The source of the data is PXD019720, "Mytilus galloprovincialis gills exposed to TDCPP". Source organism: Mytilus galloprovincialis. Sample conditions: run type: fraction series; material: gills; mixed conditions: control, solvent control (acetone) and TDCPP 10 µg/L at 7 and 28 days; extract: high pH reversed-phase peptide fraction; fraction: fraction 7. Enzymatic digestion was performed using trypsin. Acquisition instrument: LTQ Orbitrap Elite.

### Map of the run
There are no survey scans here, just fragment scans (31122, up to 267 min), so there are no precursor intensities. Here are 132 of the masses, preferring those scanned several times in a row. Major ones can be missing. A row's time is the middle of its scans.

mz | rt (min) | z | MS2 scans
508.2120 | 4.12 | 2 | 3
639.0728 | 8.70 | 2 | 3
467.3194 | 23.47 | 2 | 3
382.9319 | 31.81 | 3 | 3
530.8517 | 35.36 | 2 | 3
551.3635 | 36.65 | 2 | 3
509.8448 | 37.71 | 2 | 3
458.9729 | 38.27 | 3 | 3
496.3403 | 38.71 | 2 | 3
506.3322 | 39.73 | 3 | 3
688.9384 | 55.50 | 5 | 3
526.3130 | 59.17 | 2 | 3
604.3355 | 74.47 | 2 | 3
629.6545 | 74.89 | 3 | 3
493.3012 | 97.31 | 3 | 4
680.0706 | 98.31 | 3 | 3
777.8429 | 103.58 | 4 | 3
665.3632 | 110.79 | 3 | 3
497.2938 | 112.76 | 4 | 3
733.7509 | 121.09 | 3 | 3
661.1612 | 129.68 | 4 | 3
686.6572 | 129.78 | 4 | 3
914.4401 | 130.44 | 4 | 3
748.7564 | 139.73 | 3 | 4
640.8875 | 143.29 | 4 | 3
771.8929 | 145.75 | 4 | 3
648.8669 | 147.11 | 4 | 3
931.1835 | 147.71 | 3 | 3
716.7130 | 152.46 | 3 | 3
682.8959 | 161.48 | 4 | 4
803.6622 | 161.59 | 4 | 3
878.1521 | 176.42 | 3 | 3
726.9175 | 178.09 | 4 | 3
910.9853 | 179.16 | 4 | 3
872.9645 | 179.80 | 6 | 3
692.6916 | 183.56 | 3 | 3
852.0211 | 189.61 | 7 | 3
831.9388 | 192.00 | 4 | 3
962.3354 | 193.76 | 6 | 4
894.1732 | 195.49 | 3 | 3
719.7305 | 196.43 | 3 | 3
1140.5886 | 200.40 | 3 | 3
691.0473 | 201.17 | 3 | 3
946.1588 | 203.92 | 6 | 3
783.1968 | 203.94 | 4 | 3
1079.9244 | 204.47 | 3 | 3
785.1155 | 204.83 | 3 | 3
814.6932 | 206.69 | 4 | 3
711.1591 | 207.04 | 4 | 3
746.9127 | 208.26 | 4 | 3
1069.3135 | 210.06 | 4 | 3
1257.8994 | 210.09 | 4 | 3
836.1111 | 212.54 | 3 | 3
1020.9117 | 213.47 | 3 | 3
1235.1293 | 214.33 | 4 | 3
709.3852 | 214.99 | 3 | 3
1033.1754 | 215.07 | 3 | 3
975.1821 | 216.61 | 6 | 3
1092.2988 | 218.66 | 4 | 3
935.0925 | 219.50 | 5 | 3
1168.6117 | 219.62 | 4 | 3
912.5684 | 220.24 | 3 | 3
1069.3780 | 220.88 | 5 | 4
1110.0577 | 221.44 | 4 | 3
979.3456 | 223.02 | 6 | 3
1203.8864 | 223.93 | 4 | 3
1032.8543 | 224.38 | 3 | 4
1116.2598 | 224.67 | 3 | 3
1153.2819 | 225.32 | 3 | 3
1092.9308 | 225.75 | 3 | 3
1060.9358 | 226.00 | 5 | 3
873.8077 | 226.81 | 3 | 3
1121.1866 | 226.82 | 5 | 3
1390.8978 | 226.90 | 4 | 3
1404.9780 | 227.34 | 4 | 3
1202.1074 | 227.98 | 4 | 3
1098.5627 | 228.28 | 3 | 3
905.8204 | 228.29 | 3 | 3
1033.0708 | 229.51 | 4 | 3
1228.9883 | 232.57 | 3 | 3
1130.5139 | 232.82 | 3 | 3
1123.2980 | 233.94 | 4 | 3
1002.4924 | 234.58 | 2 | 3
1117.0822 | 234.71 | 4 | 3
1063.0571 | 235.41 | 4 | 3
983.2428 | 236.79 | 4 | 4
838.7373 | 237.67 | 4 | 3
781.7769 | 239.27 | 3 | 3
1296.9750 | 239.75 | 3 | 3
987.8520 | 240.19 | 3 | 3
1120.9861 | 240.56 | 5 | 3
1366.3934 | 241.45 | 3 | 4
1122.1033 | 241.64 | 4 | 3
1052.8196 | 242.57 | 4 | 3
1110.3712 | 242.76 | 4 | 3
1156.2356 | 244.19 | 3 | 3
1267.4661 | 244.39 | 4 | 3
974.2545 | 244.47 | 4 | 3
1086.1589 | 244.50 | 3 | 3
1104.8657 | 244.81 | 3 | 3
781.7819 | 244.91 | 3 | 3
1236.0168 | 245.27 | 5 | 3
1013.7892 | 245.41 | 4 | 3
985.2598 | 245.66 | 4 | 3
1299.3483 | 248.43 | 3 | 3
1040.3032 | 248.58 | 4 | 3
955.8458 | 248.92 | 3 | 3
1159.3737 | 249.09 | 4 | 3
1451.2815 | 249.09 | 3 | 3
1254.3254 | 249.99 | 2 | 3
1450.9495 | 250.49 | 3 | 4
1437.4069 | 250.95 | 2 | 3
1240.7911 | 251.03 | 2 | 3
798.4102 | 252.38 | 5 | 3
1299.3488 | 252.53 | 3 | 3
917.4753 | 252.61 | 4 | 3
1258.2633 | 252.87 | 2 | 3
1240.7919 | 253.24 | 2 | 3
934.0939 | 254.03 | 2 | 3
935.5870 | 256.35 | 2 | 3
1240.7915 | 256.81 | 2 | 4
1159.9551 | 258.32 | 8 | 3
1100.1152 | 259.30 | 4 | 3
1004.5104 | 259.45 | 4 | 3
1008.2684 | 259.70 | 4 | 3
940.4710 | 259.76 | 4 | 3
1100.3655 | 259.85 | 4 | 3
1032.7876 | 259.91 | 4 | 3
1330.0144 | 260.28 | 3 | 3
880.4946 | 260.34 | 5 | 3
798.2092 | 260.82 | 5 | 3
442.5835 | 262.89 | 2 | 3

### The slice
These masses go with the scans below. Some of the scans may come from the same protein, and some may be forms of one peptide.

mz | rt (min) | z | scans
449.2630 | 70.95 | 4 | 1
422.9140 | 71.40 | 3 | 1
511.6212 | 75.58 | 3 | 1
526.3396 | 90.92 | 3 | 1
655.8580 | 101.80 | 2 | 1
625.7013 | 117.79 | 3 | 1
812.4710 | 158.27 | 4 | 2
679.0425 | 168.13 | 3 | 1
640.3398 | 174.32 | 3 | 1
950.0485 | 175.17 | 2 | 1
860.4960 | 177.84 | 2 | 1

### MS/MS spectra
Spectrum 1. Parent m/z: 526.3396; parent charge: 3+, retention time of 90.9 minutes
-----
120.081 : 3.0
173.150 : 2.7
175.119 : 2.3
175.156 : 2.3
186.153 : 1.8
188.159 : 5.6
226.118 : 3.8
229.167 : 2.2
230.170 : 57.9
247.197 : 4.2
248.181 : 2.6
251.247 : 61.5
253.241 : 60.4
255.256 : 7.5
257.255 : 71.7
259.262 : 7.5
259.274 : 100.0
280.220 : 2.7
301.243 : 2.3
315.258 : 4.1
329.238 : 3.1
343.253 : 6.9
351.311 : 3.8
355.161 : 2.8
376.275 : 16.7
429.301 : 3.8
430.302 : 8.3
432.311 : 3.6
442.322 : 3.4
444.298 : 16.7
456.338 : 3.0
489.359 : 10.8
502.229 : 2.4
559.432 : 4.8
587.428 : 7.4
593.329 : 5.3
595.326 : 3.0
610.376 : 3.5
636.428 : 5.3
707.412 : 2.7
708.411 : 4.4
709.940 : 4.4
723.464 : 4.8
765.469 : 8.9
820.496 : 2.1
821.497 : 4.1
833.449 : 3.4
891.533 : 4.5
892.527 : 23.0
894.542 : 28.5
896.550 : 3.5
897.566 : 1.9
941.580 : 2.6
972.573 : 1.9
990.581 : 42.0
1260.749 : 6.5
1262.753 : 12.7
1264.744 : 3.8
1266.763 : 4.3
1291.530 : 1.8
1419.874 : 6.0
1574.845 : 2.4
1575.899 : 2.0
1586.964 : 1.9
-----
Fragment ions:
376.28: y1 +K[TMT6plex]
489.36: y2 +L
636.43: y3 +F
765.47: y4 +E
990.58: y6 +PQ
587.43: b1 +[TMT6plex]-K[TMT6plex]
941.58: b4 +PQE
972.57: y6-H2O
559.43: a1
120.08: immonium F
230.17: tag ion
Candidates, best first:
#1 [TMT6plex]-K[TMT6plex]PQEFLK[TMT6plex], good, 90%

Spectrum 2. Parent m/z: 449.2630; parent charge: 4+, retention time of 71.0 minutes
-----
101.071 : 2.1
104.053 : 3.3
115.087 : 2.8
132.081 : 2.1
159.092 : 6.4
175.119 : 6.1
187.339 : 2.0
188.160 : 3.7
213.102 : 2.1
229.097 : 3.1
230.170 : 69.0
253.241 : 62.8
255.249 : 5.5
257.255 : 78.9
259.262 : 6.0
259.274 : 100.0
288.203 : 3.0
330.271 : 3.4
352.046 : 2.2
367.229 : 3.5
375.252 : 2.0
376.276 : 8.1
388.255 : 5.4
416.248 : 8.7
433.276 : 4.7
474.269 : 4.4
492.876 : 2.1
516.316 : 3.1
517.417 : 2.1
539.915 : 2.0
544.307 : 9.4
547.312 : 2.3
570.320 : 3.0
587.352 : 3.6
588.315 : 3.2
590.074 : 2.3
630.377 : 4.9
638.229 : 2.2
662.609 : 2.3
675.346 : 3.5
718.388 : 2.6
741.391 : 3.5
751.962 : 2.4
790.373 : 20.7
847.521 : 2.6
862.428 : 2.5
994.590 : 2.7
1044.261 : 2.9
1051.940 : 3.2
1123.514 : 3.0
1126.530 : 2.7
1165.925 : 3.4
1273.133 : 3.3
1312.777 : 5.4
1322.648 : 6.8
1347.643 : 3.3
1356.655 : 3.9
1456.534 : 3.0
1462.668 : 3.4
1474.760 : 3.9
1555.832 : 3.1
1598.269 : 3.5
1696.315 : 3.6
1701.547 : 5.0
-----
Fragment ions:
376.28: y1 +K[TMT6plex]
416.25: b1 +[TMT6plex]-W
544.31: b2 +Q
675.35: b3 +M
790.37: b4 +D
630.38: y3-NH3
388.26: a1
516.32: a2
101.07: immonium Q
104.05: immonium M
159.09: immonium W
230.17: tag ion
Candidates, best first:
#1 [TMT6plex]-WQMDK[TMT6plex]DRK[TMT6plex], fair, 80%

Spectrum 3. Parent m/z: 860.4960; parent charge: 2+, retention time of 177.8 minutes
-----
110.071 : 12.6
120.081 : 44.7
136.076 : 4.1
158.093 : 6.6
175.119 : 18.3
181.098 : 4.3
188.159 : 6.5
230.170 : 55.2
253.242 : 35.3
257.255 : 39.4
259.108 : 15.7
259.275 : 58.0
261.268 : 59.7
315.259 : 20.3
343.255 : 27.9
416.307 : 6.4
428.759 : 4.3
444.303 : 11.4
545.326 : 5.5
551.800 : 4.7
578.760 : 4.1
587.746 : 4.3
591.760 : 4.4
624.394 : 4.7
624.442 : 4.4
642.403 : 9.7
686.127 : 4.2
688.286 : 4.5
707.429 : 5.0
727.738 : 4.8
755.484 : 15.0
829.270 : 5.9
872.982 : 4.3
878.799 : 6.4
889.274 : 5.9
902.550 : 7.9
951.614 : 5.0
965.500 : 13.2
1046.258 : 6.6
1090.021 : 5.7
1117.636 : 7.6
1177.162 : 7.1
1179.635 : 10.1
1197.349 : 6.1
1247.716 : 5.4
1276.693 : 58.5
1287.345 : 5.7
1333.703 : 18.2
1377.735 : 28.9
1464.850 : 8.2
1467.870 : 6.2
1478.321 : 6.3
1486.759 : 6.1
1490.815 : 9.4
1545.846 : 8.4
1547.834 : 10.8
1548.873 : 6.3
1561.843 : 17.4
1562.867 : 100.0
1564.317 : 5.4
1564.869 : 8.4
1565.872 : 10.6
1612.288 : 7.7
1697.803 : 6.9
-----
Fragment ions:
175.12: y1 +R
965.50: y8
1179.64: y10 +TI
1276.69: y11 +P
1377.74: y12 +T
343.26: b1 +[TMT6plex]-L
444.30: b2 +T
642.40: b4 +PT
755.48: b5 +I
902.55: b6 +F
1117.64: b8 +SQ
1545.85: b12
158.09: y1-NH3
624.39: b4-H2O
315.26: a1
416.31: a2
120.08: immonium F
230.17: tag ion
Candidates, best first:
#1 [TMT6plex]-LTPTIFSQIVSER, firm, 99%

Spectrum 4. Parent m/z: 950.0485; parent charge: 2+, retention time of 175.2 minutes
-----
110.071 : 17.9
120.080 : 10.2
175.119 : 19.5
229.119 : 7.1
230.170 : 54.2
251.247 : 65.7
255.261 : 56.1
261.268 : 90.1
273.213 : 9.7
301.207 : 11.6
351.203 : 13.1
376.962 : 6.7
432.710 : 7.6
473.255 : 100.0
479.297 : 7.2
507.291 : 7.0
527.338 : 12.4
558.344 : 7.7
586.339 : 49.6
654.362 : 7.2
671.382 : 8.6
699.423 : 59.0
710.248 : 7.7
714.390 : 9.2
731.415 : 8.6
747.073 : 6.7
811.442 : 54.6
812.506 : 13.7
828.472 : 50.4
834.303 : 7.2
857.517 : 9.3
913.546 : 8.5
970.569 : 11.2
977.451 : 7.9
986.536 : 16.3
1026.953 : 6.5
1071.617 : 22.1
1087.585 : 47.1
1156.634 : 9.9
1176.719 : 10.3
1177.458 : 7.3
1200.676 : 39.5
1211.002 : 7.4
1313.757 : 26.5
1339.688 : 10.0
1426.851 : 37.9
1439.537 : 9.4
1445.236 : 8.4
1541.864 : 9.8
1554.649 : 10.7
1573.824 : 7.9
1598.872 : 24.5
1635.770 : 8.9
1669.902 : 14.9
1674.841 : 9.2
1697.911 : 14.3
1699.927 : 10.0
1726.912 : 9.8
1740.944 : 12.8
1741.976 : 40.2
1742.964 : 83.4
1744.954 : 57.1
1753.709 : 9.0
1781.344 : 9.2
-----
Fragment ions:
175.12: y1 +R
731.42: y7
828.47: y8 +P
986.54: y10 +GT
1087.59: y11 +T
1200.68: y12 +L
1313.76: y13 +I
1426.85: y14 +L
1541.86: y15 +D
1598.87: y16 +G
301.21: b1 +[TMT6plex]-A
473.26: b3 +GD
586.34: b4 +L
699.42: b5 +I
812.51: b6 +L
913.55: b7 +T
970.57: b8 +G
1071.62: b9 +T
714.39: y7-NH3
811.44: y8-NH3
273.21: a1
558.34: a4
229.12: int. DL
351.20: int. PPGV
507.29: int. PPGVGV
120.08: immonium F
230.17: tag ion
Candidates, best first:
#1 [TMT6plex]-AGDLILTGTPPGVGVFR, firm, 99%

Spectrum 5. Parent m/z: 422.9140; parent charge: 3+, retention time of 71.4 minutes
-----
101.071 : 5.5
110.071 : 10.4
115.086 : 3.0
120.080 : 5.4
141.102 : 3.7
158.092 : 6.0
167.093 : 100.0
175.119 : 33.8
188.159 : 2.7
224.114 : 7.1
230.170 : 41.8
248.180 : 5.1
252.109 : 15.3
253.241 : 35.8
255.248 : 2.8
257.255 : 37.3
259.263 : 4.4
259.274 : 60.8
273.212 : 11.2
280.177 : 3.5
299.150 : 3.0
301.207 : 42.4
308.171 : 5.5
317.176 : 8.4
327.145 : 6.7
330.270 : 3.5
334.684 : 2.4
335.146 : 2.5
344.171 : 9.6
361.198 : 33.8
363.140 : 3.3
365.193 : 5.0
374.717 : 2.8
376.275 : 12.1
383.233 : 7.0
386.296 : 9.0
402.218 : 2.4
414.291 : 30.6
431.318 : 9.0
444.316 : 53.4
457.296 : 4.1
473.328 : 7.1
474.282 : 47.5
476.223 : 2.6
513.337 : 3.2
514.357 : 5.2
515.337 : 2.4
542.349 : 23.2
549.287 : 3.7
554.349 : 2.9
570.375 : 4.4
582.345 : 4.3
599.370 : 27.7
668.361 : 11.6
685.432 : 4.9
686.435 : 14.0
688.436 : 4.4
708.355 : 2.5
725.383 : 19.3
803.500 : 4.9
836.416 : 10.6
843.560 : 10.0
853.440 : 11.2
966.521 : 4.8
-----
Fragment ions:
175.12: y1 +R
361.20: y2 +W
474.28: y3 +I
668.36: y4 +H[Carbamidomethyl]
334.68: y4²⁺
725.38: y5 +G
853.44: y6 +Q
966.52: y7 +L
301.21: b1 +[TMT6plex]-A
414.29: b2 +L
542.35: b3 +Q
599.37: b4 +G
158.09: y1-NH3
344.17: y2-NH3
708.36: y5-NH3
836.42: y6-NH3
582.35: b4-NH3
273.21: a1
386.30: a2
514.36: a3
224.11: int. GH[Carbamidomethyl]-CO
252.11: int. GH[Carbamidomethyl]
280.18: int. H[Carbamidomethyl]I-CO
308.17: int. H[Carbamidomethyl]I
365.19: int. GH[Carbamidomethyl]I
101.07: immonium Q
110.07: immonium H
230.17: tag ion
Candidates, best first:
#1 [TMT6plex]-ALQGH[Carbamidomethyl]IWR, good, 90%

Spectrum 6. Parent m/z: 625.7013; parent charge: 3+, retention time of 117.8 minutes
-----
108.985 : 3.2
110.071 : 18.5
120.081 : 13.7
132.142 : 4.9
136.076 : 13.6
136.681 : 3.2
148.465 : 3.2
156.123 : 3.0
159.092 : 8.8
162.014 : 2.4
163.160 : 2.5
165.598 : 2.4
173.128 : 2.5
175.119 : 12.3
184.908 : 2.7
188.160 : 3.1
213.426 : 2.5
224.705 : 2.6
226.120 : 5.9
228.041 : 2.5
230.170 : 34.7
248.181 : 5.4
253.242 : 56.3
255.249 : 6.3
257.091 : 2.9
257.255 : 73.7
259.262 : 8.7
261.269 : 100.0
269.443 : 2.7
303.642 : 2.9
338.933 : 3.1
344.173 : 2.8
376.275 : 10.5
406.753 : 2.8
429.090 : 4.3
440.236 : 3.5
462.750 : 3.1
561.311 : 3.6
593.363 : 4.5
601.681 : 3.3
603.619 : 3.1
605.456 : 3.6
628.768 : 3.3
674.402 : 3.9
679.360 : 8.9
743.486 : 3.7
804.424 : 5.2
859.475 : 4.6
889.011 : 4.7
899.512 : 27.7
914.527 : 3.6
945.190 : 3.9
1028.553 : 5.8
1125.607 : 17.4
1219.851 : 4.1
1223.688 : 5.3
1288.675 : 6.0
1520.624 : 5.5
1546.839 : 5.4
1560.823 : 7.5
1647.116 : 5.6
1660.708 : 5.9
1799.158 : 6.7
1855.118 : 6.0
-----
Fragment ions:
175.12: y1 +R
561.31: y4 +TVW
674.40: y5 +I
899.51: y7 +PQ
1028.55: y8 +E
1125.61: y9 +P
1288.68: y10 +Y
344.17: y2-NH3
136.08: immonium Y
159.09: immonium W
230.17: tag ion
Candidates, best first:
#1 [TMT6plex]-K[TMT6plex]YPEPQITVWR, firm, 99%

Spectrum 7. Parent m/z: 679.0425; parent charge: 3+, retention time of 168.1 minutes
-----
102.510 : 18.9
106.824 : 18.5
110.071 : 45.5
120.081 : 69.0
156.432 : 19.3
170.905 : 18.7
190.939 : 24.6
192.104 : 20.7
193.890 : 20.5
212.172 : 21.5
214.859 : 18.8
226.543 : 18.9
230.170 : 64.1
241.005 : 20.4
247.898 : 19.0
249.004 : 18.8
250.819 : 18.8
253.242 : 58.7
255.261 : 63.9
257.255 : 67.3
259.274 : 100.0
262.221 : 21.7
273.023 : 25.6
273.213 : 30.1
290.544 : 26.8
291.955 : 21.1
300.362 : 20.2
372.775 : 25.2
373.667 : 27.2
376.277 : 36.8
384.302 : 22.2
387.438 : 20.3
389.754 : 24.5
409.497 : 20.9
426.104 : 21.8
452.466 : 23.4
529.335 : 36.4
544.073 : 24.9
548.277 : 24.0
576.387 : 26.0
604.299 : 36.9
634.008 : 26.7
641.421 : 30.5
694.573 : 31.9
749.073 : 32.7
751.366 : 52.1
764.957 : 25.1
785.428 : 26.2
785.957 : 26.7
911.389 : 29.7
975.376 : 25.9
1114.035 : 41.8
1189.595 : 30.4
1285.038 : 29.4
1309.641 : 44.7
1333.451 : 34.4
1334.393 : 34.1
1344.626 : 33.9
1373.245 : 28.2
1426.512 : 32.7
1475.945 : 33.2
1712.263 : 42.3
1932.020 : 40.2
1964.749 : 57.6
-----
Fragment ions:
376.28: y1 +K[TMT6plex]
576.39: y3 +VT
604.30: b4
751.37: b5 +F
911.39: b6 +C[Carbamidomethyl]
273.21: a1
120.08: immonium F
230.17: tag ion
Candidates, best first:
#1 [TMT6plex]-AMDGFC[Carbamidomethyl]PLGPAIVTK[TMT6plex], tentative, 60%

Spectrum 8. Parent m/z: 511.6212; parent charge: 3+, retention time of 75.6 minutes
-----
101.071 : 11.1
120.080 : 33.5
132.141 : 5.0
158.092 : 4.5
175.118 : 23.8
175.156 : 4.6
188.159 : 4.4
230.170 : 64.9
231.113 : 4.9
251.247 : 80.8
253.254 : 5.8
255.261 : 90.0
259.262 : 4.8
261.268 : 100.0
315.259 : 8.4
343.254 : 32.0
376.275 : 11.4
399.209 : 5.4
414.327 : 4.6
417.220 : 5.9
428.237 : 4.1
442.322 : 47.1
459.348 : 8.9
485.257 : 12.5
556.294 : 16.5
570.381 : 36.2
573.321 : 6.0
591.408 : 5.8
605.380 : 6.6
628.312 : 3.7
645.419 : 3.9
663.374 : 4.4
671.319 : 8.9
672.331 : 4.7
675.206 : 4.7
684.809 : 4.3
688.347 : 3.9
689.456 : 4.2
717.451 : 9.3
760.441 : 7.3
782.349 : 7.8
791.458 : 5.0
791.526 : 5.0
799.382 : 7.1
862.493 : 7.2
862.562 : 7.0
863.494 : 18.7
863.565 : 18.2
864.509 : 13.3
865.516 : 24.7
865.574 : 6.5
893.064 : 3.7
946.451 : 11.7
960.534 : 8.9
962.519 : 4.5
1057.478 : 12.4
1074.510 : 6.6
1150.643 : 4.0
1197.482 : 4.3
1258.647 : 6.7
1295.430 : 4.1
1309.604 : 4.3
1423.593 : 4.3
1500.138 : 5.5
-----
Fragment ions:
175.12: y1 +R
573.32: y5
688.35: y6 +D
343.25: b1 +[TMT6plex]-L
442.32: b2 +V
570.38: b3 +Q
717.45: b4 +F
960.53: b6 +QD
158.09: y1-NH3
428.24: y3-NH3
485.26: y4-NH3
556.29: y5-NH3
671.32: y6-NH3
799.38: y7-NH3
946.45: y8-NH3
1074.51: y9-NH3
315.26: a1
414.33: a2
689.46: a4
399.21: int. AGNR
101.07: immonium Q
120.08: immonium F
230.17: tag ion
Candidates, best first:
#1 [TMT6plex]-LVQFQDAGNRR, firm, 99%

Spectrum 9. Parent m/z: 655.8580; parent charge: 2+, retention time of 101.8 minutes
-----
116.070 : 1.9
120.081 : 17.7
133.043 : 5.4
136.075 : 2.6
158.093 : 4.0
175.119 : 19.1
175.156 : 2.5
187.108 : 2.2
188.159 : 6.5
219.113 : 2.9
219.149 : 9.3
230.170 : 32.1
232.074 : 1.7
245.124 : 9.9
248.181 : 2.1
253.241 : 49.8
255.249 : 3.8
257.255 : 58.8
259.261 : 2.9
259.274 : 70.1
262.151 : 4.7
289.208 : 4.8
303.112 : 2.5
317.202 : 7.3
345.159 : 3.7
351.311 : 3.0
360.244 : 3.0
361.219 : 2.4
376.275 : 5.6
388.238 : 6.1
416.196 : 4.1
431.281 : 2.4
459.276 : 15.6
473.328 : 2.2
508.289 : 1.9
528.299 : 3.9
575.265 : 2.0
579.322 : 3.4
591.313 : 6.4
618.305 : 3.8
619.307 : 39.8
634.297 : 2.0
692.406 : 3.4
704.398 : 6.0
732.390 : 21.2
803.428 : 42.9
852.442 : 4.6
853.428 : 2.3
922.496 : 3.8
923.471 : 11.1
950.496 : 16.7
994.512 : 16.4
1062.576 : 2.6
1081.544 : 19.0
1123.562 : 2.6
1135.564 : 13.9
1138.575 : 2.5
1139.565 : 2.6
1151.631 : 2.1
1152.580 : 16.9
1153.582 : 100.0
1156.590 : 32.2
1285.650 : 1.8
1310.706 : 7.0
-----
Fragment ions:
175.12: y1 +R
262.15: y2 +S
361.22: y3 +V
508.29: y4 +F
579.32: y5 +A
692.41: y6 +I
852.44: y7 +C[Carbamidomethyl]
923.47: y8 +A
994.51: y9 +A
317.20: b1 +[TMT6plex]-S
388.24: b2 +A
459.28: b3 +A
619.31: b4 +C[Carbamidomethyl]
732.39: b5 +I
803.43: b6 +A
950.50: b7 +F
158.09: y1-NH3
245.12: y2-NH3
289.21: a1
360.24: a2
431.28: a3
591.31: a4
704.40: a5
922.50: a7
1310.71: prec
303.11: int. AAC[Carbamidomethyl]
345.16: int. AC[Carbamidomethyl]I
416.20: int. AAC[Carbamidomethyl]I
120.08: immonium F
133.04: immonium C(cam)
230.17: tag ion
Candidates, best first:
#1 [TMT6plex]-SAAC[Carbamidomethyl]IAFVSR, firm, 99%

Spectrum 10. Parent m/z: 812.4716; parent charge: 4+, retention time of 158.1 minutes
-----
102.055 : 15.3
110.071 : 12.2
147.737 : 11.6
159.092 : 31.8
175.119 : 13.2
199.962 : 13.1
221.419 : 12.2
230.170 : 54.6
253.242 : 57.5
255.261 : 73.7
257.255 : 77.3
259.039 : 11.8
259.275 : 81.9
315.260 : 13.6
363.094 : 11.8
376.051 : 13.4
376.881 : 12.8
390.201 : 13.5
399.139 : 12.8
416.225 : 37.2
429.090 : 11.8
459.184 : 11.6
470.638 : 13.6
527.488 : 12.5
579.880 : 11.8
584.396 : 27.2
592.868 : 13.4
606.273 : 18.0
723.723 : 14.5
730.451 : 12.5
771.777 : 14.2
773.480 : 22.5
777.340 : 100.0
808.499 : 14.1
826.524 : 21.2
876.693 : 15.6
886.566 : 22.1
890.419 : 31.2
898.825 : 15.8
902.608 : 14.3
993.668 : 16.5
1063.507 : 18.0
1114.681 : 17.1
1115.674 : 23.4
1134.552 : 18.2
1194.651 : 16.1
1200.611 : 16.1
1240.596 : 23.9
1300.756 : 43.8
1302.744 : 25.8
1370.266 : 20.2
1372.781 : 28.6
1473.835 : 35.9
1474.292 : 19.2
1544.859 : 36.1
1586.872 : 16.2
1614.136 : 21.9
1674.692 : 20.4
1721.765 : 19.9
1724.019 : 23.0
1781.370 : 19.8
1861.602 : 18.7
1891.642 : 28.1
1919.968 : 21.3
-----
Fragment ions: no assignments
Candidates, best first: unknown

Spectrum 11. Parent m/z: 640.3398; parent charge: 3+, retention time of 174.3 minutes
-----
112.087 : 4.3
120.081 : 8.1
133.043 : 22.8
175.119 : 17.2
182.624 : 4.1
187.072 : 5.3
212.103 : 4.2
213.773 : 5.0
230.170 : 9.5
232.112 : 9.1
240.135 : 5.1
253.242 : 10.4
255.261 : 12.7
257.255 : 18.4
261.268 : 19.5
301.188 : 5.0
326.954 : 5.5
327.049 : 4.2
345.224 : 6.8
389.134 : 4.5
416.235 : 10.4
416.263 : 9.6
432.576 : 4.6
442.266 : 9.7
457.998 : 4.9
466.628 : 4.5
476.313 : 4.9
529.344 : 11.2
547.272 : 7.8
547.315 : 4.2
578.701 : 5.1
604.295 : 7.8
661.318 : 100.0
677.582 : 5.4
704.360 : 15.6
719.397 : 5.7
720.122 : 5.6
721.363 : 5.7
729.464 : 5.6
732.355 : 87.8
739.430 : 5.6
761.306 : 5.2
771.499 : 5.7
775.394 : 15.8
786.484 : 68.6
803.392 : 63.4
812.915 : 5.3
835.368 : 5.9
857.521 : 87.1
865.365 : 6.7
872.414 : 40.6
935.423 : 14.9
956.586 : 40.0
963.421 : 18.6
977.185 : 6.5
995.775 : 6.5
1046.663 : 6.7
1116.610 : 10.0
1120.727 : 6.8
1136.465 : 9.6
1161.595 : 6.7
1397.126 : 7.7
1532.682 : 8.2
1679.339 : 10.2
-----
Fragment ions:
175.12: y1 +R
345.22: y3 +VA
416.26: y4 +A
529.34: y5 +L
729.46: y7 +SL
786.48: y8 +G
857.52: y9 +A
956.59: y10 +V
1116.61: y11 +C[Carbamidomethyl]
416.24: b2 +[TMT6plex]-AD
547.27: b3 +M
604.30: b4 +G
661.32: b5 +G
732.36: b6 +A
803.39: b7 +A
963.42: b8 +C[Carbamidomethyl]
704.36: a6
775.39: a7
935.42: a8
112.09: immonium R-NH3
133.04: immonium C(cam)
230.17: tag ion
Candidates, best first:
#1 [TMT6plex]-ADMGGAAC[Carbamidomethyl]VAGSLLAVAR, firm, 99%

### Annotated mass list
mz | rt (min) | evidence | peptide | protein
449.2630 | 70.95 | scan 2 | [TMT6plex]-WQMDK[TMT6plex]DRK[TMT6plex] (uncertain) | Enolase-phosphatase E1 (A0A8B6D901), if the peptide is right
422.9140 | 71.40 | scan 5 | [TMT6plex]-ALQGH[Carbamidomethyl]IWR | Enolase-phosphatase E1 (A0A8B6D901)
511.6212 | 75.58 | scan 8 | [TMT6plex]-LVQFQDAGNRR | Fumarylacetoacetase-like C-terminal domain-containing protein (A0A8B6EHT6)
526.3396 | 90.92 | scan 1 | [TMT6plex]-K[TMT6plex]PQEFLK[TMT6plex] | Fumarylacetoacetase-like C-terminal domain-containing protein (A0A8B6EHT6)
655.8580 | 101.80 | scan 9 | [TMT6plex]-SAAC[Carbamidomethyl]IAFVSR | Fumarylacetoacetase-like C-terminal domain-containing protein (A0A8B6EHT6)
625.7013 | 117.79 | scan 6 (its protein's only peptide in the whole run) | [TMT6plex]-K[TMT6plex]YPEPQITVWR | Large ribosomal subunit protein bL9m (A0A8B6GV18) (rests on one peptide)
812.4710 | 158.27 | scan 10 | unknown | -
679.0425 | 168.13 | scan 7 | [TMT6plex]-AMDGFC[Carbamidomethyl]PLGPAIVTK[TMT6plex] (uncertain) | Fumarylacetoacetase-like C-terminal domain-containing protein (A0A8B6EHT6), if the peptide is right
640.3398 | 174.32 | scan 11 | [TMT6plex]-ADMGGAAC[Carbamidomethyl]VAGSLLAVAR | Cytosol aminopeptidase (A0A8B6DRY9)
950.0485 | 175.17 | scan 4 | [TMT6plex]-AGDLILTGTPPGVGVFR | Fumarylacetoacetase-like C-terminal domain-containing protein (A0A8B6EHT6)
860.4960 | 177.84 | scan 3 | [TMT6plex]-LTPTIFSQIVSER | Cytosol aminopeptidase (A0A8B6DRY9)

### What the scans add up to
- Scans 1, 4, 8 and 9: 4 peptides of Fumarylacetoacetase-like C-terminal domain-containing protein (MGAL_10B070007, A0A8B6EHT6). These scans cover residues 3-13, 230-239 and 245-268 of its 288 residues. Scan 7 may belong here too.
- Scans 3 and 11: 2 peptides of Cytosol aminopeptidase (MGAL_10B092340A, A0A8B6DRY9). These scans cover residues 233-245 and 325-342 of its 540 residues.